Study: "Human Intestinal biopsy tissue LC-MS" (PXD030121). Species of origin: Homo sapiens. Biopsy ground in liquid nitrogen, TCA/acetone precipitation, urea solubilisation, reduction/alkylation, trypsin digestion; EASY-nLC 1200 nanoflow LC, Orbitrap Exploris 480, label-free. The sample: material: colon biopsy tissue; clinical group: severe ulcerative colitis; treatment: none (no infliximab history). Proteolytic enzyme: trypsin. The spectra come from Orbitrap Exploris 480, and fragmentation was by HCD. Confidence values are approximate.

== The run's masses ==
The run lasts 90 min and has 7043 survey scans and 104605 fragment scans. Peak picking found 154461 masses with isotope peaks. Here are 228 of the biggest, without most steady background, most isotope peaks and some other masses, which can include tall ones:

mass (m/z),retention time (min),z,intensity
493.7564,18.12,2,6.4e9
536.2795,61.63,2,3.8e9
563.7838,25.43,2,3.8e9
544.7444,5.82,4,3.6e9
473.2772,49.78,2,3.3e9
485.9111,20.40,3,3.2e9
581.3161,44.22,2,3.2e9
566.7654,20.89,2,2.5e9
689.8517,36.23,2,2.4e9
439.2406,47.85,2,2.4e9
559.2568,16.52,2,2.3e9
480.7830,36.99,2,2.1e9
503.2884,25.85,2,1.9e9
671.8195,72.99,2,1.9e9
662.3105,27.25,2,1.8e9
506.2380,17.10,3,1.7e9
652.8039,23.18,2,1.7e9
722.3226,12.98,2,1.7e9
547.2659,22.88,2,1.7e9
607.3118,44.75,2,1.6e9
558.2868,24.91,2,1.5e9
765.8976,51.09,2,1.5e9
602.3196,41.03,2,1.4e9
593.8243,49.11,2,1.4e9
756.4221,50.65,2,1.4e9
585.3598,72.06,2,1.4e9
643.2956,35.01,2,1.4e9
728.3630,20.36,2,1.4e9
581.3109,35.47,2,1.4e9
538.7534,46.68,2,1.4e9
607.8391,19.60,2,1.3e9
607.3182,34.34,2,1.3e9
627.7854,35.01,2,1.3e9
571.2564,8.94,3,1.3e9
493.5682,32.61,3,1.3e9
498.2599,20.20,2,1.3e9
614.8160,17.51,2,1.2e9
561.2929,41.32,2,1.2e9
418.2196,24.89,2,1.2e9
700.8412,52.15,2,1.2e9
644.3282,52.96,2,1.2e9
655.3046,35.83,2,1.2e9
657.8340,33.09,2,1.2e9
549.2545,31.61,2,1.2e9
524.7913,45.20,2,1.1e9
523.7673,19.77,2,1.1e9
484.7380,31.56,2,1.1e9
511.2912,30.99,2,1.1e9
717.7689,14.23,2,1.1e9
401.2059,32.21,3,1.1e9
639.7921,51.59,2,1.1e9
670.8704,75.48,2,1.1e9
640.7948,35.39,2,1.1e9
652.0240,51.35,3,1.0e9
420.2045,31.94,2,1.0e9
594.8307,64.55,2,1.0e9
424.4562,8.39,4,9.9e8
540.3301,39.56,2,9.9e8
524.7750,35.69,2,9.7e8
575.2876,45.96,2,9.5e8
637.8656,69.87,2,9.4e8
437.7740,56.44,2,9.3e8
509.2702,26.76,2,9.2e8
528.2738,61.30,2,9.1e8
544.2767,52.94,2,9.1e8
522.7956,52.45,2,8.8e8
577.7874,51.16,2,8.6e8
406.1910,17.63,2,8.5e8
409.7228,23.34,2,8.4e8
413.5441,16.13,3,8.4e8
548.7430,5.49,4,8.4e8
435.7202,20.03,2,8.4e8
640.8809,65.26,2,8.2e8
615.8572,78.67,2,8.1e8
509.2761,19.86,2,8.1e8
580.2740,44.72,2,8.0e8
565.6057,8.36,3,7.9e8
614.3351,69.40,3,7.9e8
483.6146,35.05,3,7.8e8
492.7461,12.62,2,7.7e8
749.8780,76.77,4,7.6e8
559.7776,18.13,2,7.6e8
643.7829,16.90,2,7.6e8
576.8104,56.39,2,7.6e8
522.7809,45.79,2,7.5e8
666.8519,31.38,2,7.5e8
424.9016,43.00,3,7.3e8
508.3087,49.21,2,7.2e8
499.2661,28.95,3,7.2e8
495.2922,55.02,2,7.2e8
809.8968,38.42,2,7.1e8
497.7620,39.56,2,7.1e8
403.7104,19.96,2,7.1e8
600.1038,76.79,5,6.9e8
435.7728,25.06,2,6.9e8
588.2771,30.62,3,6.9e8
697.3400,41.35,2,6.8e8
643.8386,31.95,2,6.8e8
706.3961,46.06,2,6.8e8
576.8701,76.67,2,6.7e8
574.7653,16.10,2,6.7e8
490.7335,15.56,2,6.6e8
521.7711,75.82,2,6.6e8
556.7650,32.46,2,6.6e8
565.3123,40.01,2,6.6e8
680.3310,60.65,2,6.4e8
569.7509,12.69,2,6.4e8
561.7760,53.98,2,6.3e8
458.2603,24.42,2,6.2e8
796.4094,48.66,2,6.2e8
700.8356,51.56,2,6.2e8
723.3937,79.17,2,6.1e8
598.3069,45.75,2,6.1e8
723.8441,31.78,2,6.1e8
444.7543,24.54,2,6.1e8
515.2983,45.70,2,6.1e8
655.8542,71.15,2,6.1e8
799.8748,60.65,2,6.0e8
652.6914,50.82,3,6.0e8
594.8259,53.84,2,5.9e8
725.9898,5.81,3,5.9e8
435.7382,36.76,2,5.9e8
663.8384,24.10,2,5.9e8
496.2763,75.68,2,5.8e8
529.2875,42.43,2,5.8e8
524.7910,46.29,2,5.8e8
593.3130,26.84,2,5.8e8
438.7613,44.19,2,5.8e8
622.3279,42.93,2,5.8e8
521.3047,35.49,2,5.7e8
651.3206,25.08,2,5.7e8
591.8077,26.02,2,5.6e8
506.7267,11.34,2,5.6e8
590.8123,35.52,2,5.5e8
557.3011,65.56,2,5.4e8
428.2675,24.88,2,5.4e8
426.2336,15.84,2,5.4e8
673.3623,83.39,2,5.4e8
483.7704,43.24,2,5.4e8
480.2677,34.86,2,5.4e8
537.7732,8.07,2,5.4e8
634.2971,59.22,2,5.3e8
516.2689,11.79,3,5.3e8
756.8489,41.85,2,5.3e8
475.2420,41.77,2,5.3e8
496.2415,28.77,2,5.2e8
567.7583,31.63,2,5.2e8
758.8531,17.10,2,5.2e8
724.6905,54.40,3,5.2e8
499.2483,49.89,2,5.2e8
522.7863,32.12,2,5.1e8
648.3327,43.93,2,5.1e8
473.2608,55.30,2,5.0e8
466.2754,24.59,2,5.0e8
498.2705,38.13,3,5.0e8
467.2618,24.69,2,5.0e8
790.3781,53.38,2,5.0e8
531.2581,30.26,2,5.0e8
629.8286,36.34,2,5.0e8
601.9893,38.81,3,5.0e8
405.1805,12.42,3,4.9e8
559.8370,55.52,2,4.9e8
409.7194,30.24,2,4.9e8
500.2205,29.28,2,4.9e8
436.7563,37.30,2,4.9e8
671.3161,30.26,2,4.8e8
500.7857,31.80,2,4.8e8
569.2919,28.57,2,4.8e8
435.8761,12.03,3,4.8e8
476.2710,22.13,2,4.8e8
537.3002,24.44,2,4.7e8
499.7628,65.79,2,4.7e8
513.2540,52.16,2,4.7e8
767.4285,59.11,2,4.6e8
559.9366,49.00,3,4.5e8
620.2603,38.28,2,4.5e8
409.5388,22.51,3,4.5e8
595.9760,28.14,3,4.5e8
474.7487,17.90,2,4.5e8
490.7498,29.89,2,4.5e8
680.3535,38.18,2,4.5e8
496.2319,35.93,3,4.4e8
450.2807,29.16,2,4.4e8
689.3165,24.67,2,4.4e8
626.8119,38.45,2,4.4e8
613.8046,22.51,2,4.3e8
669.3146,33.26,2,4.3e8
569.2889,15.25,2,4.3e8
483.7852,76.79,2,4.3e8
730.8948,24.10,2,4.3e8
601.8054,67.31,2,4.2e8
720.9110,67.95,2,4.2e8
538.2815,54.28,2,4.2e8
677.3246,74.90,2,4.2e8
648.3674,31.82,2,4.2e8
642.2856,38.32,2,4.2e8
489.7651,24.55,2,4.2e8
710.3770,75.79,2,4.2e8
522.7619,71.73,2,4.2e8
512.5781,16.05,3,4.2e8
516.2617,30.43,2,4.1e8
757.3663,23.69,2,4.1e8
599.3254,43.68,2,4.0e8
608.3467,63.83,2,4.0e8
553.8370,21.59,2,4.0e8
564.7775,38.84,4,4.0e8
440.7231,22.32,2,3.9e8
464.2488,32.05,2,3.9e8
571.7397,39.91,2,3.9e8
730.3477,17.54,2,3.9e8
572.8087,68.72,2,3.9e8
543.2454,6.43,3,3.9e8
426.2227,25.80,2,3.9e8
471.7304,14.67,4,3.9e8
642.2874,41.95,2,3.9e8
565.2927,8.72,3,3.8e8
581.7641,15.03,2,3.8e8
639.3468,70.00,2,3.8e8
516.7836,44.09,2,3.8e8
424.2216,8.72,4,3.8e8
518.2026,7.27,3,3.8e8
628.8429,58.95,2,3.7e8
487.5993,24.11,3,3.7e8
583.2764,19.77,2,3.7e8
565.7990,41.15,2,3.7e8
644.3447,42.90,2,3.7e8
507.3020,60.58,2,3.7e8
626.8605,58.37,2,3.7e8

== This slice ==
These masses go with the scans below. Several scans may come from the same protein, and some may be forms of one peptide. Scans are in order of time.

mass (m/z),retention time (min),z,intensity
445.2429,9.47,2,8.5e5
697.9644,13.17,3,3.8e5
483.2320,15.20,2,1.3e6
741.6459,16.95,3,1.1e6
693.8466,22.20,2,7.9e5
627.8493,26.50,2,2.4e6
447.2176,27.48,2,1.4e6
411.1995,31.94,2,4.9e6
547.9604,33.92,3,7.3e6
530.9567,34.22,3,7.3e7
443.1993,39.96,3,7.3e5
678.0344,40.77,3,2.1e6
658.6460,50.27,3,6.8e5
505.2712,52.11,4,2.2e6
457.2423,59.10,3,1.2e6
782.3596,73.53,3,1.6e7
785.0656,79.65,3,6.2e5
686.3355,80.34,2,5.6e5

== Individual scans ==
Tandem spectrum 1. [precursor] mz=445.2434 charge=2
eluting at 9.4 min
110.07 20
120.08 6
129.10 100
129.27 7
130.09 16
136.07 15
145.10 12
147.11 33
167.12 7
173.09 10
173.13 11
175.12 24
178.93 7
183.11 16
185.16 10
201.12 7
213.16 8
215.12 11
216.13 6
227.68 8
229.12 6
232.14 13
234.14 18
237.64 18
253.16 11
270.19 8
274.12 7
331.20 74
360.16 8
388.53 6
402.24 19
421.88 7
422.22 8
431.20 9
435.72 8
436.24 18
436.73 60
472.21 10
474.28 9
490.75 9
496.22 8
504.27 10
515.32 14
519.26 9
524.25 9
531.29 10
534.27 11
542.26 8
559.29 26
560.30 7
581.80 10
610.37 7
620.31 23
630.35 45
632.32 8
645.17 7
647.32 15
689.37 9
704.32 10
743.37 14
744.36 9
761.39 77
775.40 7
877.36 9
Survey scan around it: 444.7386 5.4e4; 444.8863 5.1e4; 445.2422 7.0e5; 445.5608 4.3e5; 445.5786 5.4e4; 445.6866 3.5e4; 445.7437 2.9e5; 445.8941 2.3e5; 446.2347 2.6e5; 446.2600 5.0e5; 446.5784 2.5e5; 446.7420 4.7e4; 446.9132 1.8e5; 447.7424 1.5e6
Call: KMDLAPSK
Assignment confidence: 99%
Other possibilities: none in contention
Explained peaks: 129.10 (y1-18) | 130.09 (y1-17) | 147.11 (y1) | 216.13 (y2-18) | 234.14 (y2) | 331.20 (y3) | 360.16 (int(MDL)) | 402.24 (y4) | 436.24 (p-18^2+) | 436.73 (p-17^2+) | 515.32 (y5) | 531.29 (a5) | 542.26 (b5-17) | 559.29 (b5) | 630.35 (y6) | 743.37 (b7) | 744.36 (y7-17) | 761.39 (y7)

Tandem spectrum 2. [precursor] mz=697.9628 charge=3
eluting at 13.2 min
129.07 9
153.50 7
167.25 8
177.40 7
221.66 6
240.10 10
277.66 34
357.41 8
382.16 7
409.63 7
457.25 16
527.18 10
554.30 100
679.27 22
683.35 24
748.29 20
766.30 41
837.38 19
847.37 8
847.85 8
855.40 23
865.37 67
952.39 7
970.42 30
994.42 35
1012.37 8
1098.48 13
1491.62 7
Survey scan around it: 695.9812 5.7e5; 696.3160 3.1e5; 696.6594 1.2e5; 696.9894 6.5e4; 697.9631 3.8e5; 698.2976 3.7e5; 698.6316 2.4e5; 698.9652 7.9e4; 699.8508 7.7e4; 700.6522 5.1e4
Call: REDYDSVEQDGDEPGPQR
Assignment confidence: 99%
Other possibilities: none in contention
Explained peaks: 277.66 (y5^2+) | 457.25 (y4) | 554.30 (y5) | 679.27 (b5) | 683.35 (y6) | 748.29 (b6-18) | 766.30 (b6) | 837.38 (y8-18) | 847.37 (b7-18) | 855.40 (y8) | 865.37 (b7) | 970.42 (y9) | 994.42 (b8) | 1098.48 (y10)

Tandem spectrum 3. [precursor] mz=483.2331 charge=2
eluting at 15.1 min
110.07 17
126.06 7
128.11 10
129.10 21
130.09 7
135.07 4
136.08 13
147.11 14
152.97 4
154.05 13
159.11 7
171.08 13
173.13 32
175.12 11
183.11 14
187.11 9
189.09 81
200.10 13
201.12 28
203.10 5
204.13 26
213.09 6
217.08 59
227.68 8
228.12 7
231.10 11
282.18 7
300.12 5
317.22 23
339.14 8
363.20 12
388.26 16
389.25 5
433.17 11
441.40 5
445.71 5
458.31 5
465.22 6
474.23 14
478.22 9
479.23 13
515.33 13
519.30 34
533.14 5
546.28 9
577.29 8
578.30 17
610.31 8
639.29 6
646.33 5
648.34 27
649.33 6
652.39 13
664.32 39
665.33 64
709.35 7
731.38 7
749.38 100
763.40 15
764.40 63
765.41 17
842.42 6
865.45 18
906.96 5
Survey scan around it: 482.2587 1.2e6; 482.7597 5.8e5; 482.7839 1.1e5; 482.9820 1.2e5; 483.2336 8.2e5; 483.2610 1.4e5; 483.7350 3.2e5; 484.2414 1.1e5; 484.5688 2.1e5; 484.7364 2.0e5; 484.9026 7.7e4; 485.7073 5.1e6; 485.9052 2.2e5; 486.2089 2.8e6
Call: SETEMALGK
Assignment confidence: 99%
Other possibilities: none in contention
Explained peaks: 129.10 (y1-18) | 130.09 (y1-17) | 147.11 (y1) | 187.11 (y2-17) | 189.09 (a2) | 204.13 (y2) | 217.08 (b2) | 300.12 (b3-18) | 317.22 (y3) | 388.26 (y4) | 433.17 (int(TEMA)) | 474.23 (p-18^2+) | 519.30 (y5) | 648.34 (y6) | 731.38 (y7-18) | 749.38 (y7)

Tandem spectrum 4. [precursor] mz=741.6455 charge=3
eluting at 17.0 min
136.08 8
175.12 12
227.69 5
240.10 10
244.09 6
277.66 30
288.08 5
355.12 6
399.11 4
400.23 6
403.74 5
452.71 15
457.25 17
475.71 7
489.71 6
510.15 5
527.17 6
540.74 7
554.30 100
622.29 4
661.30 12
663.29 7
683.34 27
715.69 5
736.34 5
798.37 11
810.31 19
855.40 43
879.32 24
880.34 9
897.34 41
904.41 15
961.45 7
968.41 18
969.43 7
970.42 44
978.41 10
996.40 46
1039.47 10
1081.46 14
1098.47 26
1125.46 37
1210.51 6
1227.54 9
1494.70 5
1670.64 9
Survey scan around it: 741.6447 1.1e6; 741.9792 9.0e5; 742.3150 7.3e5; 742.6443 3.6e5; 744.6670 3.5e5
Relative to scan 2, the neutral mass is about 131.05 Da heavier. The peaks in common include scan 2's y4, y5, y5^2+, y6, y8, y9 and y10. Moved by the same mass: scan 2's b5 to 810.31 (b6 here), b6 to 897.34 (b7 here), b7 to 996.40 (b8 here), b8 to 1125.46 (b9 here).
Call: MREDYDSVEQDGDEPGPQR
Assignment confidence: 99%
Other possibilities: none in contention
Explained peaks: 136.08 (imm(Y)) | 175.12 (y1) | 244.09 (int(QD)) | 277.66 (y5^2+) | 288.08 (int(DGD)) | 400.23 (y3) | 457.25 (y4) | 489.71 (b8-18^2+) | 540.74 (y10-18^2+) | 554.30 (y5) | 683.34 (y6) | 798.37 (y7) | 810.31 (b6) | 855.40 (y8) | 879.32 (b7-18) | 897.34 (b7) | 968.41 (a8) | 970.42 (y9) | 978.41 (b8-18) | 996.40 (b8) | 1081.46 (y10-17) | 1098.47 (y10) | 1125.46 (b9)

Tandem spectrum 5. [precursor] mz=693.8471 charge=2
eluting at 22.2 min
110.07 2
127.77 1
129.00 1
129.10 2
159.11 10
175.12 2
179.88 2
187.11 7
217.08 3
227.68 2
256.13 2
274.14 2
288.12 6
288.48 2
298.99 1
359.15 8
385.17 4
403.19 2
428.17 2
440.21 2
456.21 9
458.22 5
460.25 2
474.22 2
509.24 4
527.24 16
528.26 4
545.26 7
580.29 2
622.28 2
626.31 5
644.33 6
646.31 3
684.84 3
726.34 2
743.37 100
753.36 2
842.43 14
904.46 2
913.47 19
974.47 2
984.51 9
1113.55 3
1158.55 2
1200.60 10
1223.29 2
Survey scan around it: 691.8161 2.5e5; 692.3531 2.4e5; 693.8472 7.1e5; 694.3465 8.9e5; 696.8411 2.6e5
Call: SVSEAAVPGEEVGR
Assignment confidence: 99%
Other possibilities: none in contention
Explained peaks: 159.11 (a2) | 175.12 (y1) | 187.11 (b2) | 217.08 (int(SE)) | 256.13 (b3-18) | 274.14 (b3) | 288.12 (int(SEA)) | 359.15 (int(SEAA)) | 385.17 (b4-18) | 403.19 (b4) | 456.21 (b5-18) | 460.25 (y4) | 474.22 (b5) | 527.24 (b6-18) | 545.26 (b6) | 626.31 (b7-18) | 644.33 (b7) | 646.31 (y6) | 684.84 (p-18^2+) | 726.34 (y7-17) | 743.37 (y7) | 842.43 (y8) | 913.47 (y9) | 984.51 (y10) | 1113.55 (y11) | 1200.60 (y12)

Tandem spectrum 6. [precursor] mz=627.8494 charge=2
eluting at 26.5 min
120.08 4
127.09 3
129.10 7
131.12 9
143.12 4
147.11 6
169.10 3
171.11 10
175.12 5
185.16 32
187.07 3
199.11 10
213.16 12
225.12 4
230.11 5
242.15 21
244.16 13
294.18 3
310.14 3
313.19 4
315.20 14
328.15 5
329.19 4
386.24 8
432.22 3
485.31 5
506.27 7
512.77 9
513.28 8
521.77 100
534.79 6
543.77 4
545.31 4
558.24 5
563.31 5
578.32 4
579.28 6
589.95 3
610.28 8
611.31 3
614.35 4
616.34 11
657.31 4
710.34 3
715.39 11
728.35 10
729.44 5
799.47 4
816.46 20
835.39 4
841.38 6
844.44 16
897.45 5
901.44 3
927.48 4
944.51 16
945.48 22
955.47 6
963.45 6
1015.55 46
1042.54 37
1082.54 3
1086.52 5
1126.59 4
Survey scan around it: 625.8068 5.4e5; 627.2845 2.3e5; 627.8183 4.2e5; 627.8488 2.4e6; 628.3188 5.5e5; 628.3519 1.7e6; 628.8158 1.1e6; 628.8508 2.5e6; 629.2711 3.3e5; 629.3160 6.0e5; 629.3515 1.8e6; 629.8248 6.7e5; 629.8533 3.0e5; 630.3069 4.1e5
Call: VLPTETEVAPAK
Assignment confidence: 98%
Other possibilities: none in contention
Explained peaks: 129.10 (y1-18) | 143.12 (int(VA-28)) | 147.11 (y1) | 169.10 (int(AP)) | 171.11 (int(VA)) | 185.16 (a2) | 199.11 (int(PT)) | 213.16 (b2) | 315.20 (y3) | 386.24 (y4) | 485.31 (y5) | 512.77 (y10-18^2+) | 521.77 (y10^2+) | 558.24 (int(PTETE)) | 578.32 (y11^2+) | 614.35 (y6) | 715.39 (y7) | 844.44 (y8) | 927.48 (y9-18) | 945.48 (y9) | 1042.54 (y10)

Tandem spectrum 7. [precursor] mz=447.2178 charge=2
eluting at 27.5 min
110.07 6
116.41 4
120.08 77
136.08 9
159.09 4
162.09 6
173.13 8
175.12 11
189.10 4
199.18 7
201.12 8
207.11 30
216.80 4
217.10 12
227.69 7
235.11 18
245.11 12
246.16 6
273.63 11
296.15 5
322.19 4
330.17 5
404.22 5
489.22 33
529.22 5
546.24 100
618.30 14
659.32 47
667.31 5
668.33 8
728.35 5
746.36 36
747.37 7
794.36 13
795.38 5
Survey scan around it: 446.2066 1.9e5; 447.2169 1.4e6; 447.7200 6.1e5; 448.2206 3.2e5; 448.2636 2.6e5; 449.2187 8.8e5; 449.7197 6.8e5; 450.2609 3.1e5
Call: FSLGPC[Carbamidomethyl]GR
Assignment confidence: 99%
Other possibilities: none in contention
Explained peaks: 120.08 (imm(F)) | 173.13 (int(SL-28)) | 175.12 (y1) | 201.12 (int(SL)) | 207.11 (a2) | 217.10 (b2-18) | 235.11 (b2) | 245.11 (y4^2+) | 273.63 (y5^2+) | 489.22 (y4) | 546.24 (y5) | 659.32 (y6) | 728.35 (y7-18) | 746.36 (y7)

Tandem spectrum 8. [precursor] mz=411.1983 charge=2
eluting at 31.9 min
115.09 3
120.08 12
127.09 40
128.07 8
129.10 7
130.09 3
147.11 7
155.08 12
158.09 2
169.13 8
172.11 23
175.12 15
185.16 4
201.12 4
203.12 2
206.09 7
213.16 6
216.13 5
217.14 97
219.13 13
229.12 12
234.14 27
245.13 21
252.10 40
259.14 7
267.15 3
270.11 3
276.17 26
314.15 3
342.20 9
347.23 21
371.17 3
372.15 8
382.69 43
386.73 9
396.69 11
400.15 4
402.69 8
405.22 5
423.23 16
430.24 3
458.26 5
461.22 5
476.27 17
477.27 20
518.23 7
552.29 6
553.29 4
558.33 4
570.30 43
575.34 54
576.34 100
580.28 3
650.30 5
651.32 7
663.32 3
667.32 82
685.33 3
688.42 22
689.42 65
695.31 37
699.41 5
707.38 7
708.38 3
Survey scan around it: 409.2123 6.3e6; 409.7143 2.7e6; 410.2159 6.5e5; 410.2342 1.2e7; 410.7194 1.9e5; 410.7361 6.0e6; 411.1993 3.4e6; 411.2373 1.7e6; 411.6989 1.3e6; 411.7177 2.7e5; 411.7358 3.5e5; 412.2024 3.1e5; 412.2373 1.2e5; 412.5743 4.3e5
Call: GPD[Dehydrated]FFTR
Assignment confidence: 90%
Other possibilities: none in contention
Explained peaks: 120.08 (imm(F)) | 127.09 (a2) | 155.08 (b2) | 158.09 (y1-17) | 175.12 (y1) | 252.10 (b3) | 259.14 (y2-17) | 276.17 (y2) | 382.69 (y6^2+) | 402.69 (p-17^2+) | 405.22 (y3-18) | 423.23 (y3) | 552.29 (y4-18) | 570.30 (y4) | 667.32 (y5)

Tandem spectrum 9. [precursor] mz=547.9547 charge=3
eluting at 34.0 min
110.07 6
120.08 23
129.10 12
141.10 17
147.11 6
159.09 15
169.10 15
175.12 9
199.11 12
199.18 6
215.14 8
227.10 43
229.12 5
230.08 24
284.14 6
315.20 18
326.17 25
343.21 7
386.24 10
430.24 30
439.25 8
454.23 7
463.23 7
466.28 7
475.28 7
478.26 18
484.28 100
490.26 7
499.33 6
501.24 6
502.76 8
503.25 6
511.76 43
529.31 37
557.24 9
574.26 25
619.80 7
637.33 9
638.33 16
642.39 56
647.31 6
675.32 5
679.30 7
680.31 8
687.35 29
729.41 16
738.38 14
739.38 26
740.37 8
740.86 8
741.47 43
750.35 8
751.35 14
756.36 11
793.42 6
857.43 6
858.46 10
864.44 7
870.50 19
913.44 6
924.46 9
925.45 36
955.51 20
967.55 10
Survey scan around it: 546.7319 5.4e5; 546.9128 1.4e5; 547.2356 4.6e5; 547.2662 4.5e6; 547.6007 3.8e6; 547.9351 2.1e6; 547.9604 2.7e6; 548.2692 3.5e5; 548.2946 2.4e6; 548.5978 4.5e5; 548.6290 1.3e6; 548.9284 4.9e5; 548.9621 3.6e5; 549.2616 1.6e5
Call: KDMAQLPETEIAPAK
Assignment confidence: 99%
Other possibilities: none in contention
Explained peaks: 129.10 (y1-18) | 147.11 (y1) | 227.10 (b2-17) | 315.20 (y3) | 386.24 (y4) | 478.26 (y9^2+) | 499.33 (y5) | 557.24 (b5-17) | 574.26 (b5) | 619.80 (b11-18^2+) | 687.35 (b6) | 729.41 (y7) | 739.38 (b14-18^2+) | 858.46 (y8) | 913.44 (b8) | 955.51 (y9)

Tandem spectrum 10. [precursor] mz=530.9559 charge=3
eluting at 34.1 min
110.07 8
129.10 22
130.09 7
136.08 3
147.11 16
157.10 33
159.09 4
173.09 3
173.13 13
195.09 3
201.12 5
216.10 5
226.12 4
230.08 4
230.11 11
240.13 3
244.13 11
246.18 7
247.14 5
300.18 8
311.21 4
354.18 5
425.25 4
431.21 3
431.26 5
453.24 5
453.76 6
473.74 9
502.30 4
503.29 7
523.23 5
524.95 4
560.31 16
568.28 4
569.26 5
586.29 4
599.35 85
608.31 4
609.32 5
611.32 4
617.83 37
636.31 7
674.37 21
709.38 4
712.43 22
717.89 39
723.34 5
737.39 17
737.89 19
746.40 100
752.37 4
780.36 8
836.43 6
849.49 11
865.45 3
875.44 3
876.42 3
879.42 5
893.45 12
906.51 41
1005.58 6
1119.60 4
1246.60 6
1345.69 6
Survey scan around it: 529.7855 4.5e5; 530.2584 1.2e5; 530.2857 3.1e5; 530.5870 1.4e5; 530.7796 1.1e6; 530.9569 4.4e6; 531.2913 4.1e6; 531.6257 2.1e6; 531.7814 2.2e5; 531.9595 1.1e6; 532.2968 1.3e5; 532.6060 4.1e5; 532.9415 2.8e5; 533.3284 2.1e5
Call: VGSLDNVGHLPAGGAVK
Assignment confidence: 99%
Other possibilities: none in contention
Explained peaks: 110.07 (imm(H)) | 129.10 (a2) | 130.09 (y1-17) | 147.11 (y1) | 157.10 (b2) | 173.13 (int(SL-28)) | 195.09 (int(GH)) | 201.12 (int(SL)) | 226.12 (b3-18) | 230.08 (int(DN)) | 244.13 (b3) | 246.18 (y2) | 300.18 (y7^2+) | 354.18 (int(PAGGA)) | 425.25 (y9^2+) | 431.26 (y5) | 453.24 (int(PAGGAV)) | 453.76 (y10^2+) | 502.30 (y6) | 503.29 (y11^2+) | 524.95 (p-18^3+) | 560.31 (y12^2+) | 568.28 (b6-18) | 569.26 (b6-17) | 586.29 (b6) | 599.35 (y7) | 609.32 (b13^2+) | 617.83 (y13^2+) | 674.37 (y14^2+) | 709.38 (y15-17^2+) | 712.43 (y8) | 717.89 (y15^2+) | 737.39 (y16-18^2+) | 737.89 (y16-17^2+) | 746.40 (y16^2+) | 849.49 (y9) | 879.42 (b9) | 906.51 (y10) | 1005.58 (y11) | 1345.69 (b15)

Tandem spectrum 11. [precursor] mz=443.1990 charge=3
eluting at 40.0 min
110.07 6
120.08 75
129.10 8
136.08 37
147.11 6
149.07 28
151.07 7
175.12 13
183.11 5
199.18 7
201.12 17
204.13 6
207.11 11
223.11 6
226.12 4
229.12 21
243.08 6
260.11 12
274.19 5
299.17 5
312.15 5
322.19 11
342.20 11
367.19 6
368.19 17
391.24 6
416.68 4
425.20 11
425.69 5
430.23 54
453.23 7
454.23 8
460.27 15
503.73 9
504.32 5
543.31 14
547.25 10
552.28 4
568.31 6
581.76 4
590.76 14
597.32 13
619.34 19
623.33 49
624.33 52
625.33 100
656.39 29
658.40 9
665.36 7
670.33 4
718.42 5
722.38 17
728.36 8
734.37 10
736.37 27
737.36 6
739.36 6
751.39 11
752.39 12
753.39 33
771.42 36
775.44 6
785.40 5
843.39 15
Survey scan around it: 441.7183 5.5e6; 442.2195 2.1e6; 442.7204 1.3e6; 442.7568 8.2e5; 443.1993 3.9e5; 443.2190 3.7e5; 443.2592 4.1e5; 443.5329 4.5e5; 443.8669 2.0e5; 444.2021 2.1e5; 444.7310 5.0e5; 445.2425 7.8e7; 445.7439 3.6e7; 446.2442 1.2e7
Call: FSSYDMHWVR
Assignment confidence: 99%
Other possibilities: none in contention
Explained peaks: 110.07 (imm(H)) | 120.08 (imm(F)) | 136.08 (imm(Y)) | 175.12 (y1) | 207.11 (a2) | 274.19 (y2) | 299.17 (y4^2+) | 460.27 (y3) | 503.73 (y7^2+) | 547.25 (y8^2+) | 581.76 (y9-18^2+) | 590.76 (y9^2+) | 597.32 (y4) | 728.36 (y5) | 843.39 (y6)

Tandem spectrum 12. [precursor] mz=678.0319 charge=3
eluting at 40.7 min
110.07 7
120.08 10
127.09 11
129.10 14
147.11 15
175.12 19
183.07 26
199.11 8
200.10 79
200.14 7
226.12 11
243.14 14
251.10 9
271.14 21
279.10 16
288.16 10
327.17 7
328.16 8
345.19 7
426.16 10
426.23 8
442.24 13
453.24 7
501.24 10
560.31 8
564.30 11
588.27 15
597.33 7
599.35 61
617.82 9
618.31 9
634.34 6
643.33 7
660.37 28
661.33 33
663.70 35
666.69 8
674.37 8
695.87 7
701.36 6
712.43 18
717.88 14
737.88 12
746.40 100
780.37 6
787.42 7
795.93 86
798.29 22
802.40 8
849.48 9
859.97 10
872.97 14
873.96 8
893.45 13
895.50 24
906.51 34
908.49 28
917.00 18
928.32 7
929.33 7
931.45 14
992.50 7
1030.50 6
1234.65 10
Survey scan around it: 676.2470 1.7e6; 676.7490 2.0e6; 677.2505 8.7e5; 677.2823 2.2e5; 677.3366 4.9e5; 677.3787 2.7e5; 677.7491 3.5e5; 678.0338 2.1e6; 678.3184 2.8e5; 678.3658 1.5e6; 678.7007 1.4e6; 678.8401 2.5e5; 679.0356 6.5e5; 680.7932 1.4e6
Compared with scan 10, the neutral mass is about 441.23 Da heavier. Recurring here: scan 10's y7, y8, y9, y10, y13^2+, y14^2+, y15^2+ and y16^2+.
Call: AQAK[Carbamyl]VGSLDNVGHLPAGGAVK
Assignment confidence: 90%
Other possibilities: none in contention
Explained peaks: 110.07 (imm(H)) | 129.10 (y1-18) | 147.11 (y1) | 183.07 (b2-17) | 200.10 (b2) | 226.12 (int(PAG)) | 243.14 (a3) | 271.14 (b3) | 442.24 (b4) | 453.24 (int(PAGGAV)) | 599.35 (y7) | 617.82 (y13^2+) | 674.37 (y14^2+) | 712.43 (y8) | 717.88 (y15^2+) | 737.88 (y16-17^2+) | 746.40 (y16^2+) | 787.42 (y17-17^2+) | 795.93 (y17^2+) | 849.48 (y9) | 872.97 (y18-17^2+) | 906.51 (y10) | 908.49 (y19-17^2+) | 917.00 (y19^2+) | 1234.65 (y13)

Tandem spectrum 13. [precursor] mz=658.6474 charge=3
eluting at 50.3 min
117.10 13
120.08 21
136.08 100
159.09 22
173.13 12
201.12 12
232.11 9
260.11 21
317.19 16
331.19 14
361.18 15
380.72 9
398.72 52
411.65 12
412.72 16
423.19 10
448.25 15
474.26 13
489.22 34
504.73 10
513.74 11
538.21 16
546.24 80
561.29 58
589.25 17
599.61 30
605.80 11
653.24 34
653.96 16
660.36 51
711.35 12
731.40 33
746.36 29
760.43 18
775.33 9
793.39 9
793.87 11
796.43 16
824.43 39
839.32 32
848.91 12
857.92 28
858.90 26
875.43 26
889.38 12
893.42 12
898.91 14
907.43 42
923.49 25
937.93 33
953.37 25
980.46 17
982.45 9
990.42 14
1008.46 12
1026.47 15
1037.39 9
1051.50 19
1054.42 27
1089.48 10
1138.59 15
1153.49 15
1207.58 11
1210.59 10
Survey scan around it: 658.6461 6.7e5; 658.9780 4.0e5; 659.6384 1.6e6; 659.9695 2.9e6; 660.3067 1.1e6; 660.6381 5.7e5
Against scan 7, this peptide measures about 1080.50 Da heavier. Recurring here: scan 7's y4, y5 and y7.
Call: VC[Carbamidomethyl]EGLAHGVASFSLGPC[Carbamidomethyl]GR
Assignment confidence: 99%
Other possibilities: none in contention
Explained peaks: 120.08 (imm(F)) | 232.11 (a2) | 260.11 (b2) | 489.22 (y4) | 546.24 (y5) | 746.36 (y7) | 793.39 (y16^2+) | 848.91 (y17-18^2+) | 857.92 (y17^2+) | 893.42 (y8) | 937.93 (y18^2+) | 980.46 (y9) | 1051.50 (y10) | 1207.58 (y12)

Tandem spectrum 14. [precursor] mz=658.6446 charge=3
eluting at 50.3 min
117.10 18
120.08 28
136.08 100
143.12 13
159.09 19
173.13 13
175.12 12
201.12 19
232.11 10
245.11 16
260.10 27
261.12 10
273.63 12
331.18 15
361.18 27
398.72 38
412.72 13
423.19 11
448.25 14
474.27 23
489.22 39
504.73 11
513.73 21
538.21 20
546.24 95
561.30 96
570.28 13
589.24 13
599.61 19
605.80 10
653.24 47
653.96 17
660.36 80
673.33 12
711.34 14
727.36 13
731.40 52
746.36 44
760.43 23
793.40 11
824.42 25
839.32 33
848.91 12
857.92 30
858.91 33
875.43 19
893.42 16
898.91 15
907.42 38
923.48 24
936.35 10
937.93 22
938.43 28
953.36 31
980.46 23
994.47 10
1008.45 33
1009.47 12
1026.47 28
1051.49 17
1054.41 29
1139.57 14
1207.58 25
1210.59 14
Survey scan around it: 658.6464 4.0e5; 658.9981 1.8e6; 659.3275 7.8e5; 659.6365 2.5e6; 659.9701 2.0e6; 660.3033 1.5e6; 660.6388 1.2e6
Same precursor as scan 13 and at about the same time. Recurring here: that scan's y7, y8, y9, y10, y12, y16^2+, y17^2+ and y18^2+.
Call: VC[Carbamidomethyl]EGLAHGVASFSLGPC[Carbamidomethyl]GR
Assignment confidence: 99%
Other possibilities: none in contention
Explained peaks: 120.08 (imm(F)) | 175.12 (y1) | 232.11 (a2) | 245.11 (y4^2+) | 260.10 (b2) | 273.63 (y5^2+) | 489.22 (y4) | 546.24 (y5) | 746.36 (y7) | 793.40 (y16^2+) | 848.91 (y17-18^2+) | 857.92 (y17^2+) | 893.42 (y8) | 937.93 (y18^2+) | 938.43 (y18^2+ iso1) | 980.46 (y9) | 994.47 (b10) | 1051.49 (y10) | 1207.58 (y12)

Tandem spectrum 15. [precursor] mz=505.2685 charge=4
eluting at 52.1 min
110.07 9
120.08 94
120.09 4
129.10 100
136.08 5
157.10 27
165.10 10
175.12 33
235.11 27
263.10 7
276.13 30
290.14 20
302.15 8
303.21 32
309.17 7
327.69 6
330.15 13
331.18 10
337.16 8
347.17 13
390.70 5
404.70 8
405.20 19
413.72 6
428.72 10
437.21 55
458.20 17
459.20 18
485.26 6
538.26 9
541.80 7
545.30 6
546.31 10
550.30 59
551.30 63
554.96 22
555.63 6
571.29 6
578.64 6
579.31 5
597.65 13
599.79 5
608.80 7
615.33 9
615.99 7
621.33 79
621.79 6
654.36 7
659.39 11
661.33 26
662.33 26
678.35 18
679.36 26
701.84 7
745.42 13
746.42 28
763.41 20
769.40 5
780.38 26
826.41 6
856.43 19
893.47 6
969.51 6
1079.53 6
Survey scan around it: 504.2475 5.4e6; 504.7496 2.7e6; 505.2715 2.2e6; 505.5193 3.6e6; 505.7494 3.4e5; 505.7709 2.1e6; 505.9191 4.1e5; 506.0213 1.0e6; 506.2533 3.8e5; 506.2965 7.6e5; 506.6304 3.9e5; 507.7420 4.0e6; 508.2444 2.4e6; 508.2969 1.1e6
Call: GVAGAHGLLC[Carbamidomethyl]LLSDHVDKR
Assignment confidence: 99%
Other possibilities: none in contention
Explained peaks: 110.07 (imm(H)) | 129.10 (a2) | 157.10 (b2) | 175.12 (y1) | 303.21 (y2) | 327.69 (y5^2+) | 337.16 (int(AGAH)) | 428.72 (y7^2+) | 485.26 (y8^2+) | 541.80 (y9^2+) | 554.96 (y14^3+) | 578.64 (y15^3+) | 597.65 (y16^3+) | 615.33 (b18^3+) | 621.33 (y17^3+) | 654.36 (y5) | 678.35 (y11^2+) | 763.41 (y13^2+) | 769.40 (y6) | 856.43 (y7) | 969.51 (y8)

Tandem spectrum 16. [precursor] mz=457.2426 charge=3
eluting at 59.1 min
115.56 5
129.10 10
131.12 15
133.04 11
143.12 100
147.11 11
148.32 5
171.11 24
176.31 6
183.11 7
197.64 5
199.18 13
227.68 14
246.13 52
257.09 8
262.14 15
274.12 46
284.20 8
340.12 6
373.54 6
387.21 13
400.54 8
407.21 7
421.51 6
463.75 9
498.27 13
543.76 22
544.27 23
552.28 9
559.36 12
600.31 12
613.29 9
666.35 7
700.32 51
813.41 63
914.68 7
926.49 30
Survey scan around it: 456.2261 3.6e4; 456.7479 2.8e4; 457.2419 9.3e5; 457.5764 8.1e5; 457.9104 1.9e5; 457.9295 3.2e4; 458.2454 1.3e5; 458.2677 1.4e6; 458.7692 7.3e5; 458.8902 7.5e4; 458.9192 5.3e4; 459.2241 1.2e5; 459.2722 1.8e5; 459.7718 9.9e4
Call: GLLC[Carbamidomethyl]LLSDHVDK
Assignment confidence: 99%
Other possibilities: none in contention
Explained peaks: 129.10 (y1-18) | 133.04 (imm(C(cam))) | 143.12 (a2) | 147.11 (y1) | 171.11 (b2) | 246.13 (int(LC[Carbamidomethyl]-28)) | 262.14 (y2) | 274.12 (int(LC[Carbamidomethyl])) | 284.20 (b3) | 340.12 (int(SDH)) | 387.21 (int(LLC[Carbamidomethyl])) | 400.54 (y10^3+) | 407.21 (y7^2+) | 463.75 (y8^2+) | 498.27 (y4) | 543.76 (y9^2+) | 544.27 (y9^2+ iso1) | 600.31 (y10^2+) | 613.29 (y5) | 700.32 (y6) | 813.41 (y7) | 926.49 (y8)

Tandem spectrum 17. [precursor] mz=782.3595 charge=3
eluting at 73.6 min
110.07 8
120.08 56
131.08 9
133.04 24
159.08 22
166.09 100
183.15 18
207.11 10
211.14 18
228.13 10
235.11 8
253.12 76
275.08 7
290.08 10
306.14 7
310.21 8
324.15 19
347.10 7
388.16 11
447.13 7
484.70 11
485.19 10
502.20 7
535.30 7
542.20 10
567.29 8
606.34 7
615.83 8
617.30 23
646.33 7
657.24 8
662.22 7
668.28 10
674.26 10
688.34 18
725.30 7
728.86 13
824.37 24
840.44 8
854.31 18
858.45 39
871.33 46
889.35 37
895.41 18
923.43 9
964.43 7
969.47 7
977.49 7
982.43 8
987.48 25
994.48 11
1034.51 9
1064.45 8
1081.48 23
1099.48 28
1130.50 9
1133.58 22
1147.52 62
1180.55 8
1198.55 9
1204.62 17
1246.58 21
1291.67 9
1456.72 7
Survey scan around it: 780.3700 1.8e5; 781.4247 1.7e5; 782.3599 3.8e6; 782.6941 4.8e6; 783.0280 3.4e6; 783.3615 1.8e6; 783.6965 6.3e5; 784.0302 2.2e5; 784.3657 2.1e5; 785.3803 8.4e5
Call: GGIC[Carbamidomethyl]NGDGGTPLVC[Carbamidomethyl]EGLAHGVASF
Assignment confidence: 99%
Other possibilities: none in contention
Explained peaks: 110.07 (imm(H)) | 120.08 (imm(F)) | 131.08 (int(GT-28)) | 133.04 (imm(C(cam))) | 159.08 (int(GT)) | 166.09 (y1) | 183.15 (int(PL-28)) | 211.14 (int(PL)) | 228.13 (b3) | 235.11 (y2-18) | 253.12 (y2) | 275.08 (int(C[Carbamidomethyl]N)) | 290.08 (int(C[Carbamidomethyl]E)) | 306.14 (y3-18) | 310.21 (int(PLV)) | 324.15 (y3) | 347.10 (int(C[Carbamidomethyl]EG)) | 388.16 (b4) | 447.13 (int(C[Carbamidomethyl]NGD)) | 485.19 (b5-17) | 502.20 (b5) | 542.20 (b6-17) | 617.30 (y6) | 657.24 (b7-17) | 674.26 (b7) | 688.34 (y7) | 728.86 (y14^2+) | 840.44 (y9-18) | 858.45 (y9) | 871.33 (b10-18) | 889.35 (b10) | 969.47 (y10-18) | 987.48 (y10) | 1081.48 (b12-18) | 1099.48 (b12) | 1147.52 (y11) | 1180.55 (b13-18) | 1198.55 (b13) | 1246.58 (y12) | 1456.72 (y14)

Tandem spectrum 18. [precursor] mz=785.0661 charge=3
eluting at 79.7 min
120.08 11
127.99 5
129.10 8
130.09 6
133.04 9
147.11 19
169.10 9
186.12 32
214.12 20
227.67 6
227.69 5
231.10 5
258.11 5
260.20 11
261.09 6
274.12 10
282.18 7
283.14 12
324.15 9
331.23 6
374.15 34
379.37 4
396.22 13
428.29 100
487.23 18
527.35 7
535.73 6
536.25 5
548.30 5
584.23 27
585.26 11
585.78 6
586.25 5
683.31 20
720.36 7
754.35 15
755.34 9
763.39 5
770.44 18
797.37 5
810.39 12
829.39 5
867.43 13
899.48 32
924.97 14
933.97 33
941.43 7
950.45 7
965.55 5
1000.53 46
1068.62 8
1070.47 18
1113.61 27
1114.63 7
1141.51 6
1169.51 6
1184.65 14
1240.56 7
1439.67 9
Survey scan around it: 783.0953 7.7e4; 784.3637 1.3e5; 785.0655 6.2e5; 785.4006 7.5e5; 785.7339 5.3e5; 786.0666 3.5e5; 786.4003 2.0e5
Call: NVC[Carbamidomethyl]LPPEMEVALTEDQVPALK
Assignment confidence: 99%
Other possibilities: none in contention
Explained peaks: 129.10 (y1-18) | 130.09 (y1-17) | 133.04 (imm(C(cam))) | 147.11 (y1) | 169.10 (int(PA)) | 186.12 (a2) | 214.12 (b2) | 231.10 (int(TE)) | 260.20 (y2) | 261.09 (int(EM)) | 274.12 (int(C[Carbamidomethyl]L)) | 282.18 (int(PAL)) | 324.15 (int(PPE)) | 331.23 (y3) | 374.15 (b3) | 396.22 (int(QVPA)) | 428.29 (y4) | 487.23 (b4) | 527.35 (y5) | 548.30 (y10-18^2+) | 586.25 (int(PEMEV)) | 763.39 (y14-18^2+) | 770.44 (y7) | 810.39 (b7) | 899.48 (y8) | 924.97 (y17-18^2+) | 933.97 (y17^2+) | 941.43 (b8) | 1000.53 (y9) | 1070.47 (b9) | 1113.61 (y10) | 1169.51 (b10) | 1184.65 (y11) | 1240.56 (b11)

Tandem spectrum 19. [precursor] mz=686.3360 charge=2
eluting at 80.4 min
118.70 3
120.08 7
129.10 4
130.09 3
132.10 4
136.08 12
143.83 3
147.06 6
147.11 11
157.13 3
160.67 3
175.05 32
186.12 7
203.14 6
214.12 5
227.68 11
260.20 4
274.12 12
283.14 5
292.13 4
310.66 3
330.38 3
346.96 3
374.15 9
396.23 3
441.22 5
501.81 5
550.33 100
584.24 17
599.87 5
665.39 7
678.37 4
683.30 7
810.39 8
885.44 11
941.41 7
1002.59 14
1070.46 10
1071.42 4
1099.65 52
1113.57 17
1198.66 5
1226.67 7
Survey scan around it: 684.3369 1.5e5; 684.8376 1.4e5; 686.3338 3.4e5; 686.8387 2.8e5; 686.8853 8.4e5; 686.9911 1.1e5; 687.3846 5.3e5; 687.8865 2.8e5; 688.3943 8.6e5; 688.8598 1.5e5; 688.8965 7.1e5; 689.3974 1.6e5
Compared with scan 18, this peptide measures about 981.52 Da lighter. The peaks in common include that scan's b2, b3, b7, b8 and b9.
Call: NVC[Carbamidomethyl]LPPEMEVAL
Assignment confidence: 90%
Other possibilities: none in contention
Explained peaks: 132.10 (y1) | 186.12 (a2) | 203.14 (y2) | 214.12 (b2) | 374.15 (b3) | 810.39 (b7) | 885.44 (y8) | 941.41 (b8) | 1070.46 (b9)

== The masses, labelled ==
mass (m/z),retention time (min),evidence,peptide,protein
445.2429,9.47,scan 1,KMDLAPSK,MAP4
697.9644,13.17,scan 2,REDYDSVEQDGDEPGPQR,RBM8A
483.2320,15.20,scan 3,SETEMALGK,MAP4
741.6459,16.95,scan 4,MREDYDSVEQDGDEPGPQR,RBM8A
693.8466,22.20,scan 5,SVSEAAVPGEEVGR,CDH11
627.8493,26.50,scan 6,VLPTETEVAPAK,MAP4
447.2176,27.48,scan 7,FSLGPC[Carbamidomethyl]GR,AZU1
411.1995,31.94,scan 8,GPD[Dehydrated]FFTR,AZU1
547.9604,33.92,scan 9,KDMAQLPETEIAPAK,MAP4
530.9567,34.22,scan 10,VGSLDNVGHLPAGGAVK,MAP4
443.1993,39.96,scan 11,FSSYDMHWVR,IGHV3-13
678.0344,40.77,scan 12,AQAK[Carbamyl]VGSLDNVGHLPAGGAVK,MAP4
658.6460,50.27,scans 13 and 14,VC[Carbamidomethyl]EGLAHGVASFSLGPC[Carbamidomethyl]GR,AZU1
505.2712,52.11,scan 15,GVAGAHGLLC[Carbamidomethyl]LLSDHVDKR,GRHPR
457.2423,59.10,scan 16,GLLC[Carbamidomethyl]LLSDHVDK,GRHPR
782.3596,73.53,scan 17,GGIC[Carbamidomethyl]NGDGGTPLVC[Carbamidomethyl]EGLAHGVASF,AZU1
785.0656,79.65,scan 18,NVC[Carbamidomethyl]LPPEMEVALTEDQVPALK,MAP4
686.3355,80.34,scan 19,NVC[Carbamidomethyl]LPPEMEVAL,MAP4

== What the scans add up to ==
- Scans 1, 3, 6, 9, 10, 12, 18 and 19: 8 peptides of Microtubule-associated protein 4 (MAP4, P27816). These scans cover residues 335-346, 361-368, 476-490, 510-518, 533-553 and 1067-1087 of its 1152 residues.
- Scans 2 and 4: 2 peptides of RNA-binding protein 8A (RBM8A, Q9Y5S9). These scans cover residues 50-68 of its 174 residues.
- Scans 7, 8, 13, 14 and 17: 4 peptides of Azurocidin (AZU1, P20160). These scans cover residues 194-231 of its 251 residues.
- Scans 15 and 16: 2 peptides of Glyoxylate reductase/hydroxypyruvate reductase (GRHPR, Q9UBQ7). These scans cover residues 48-66 of its 328 residues.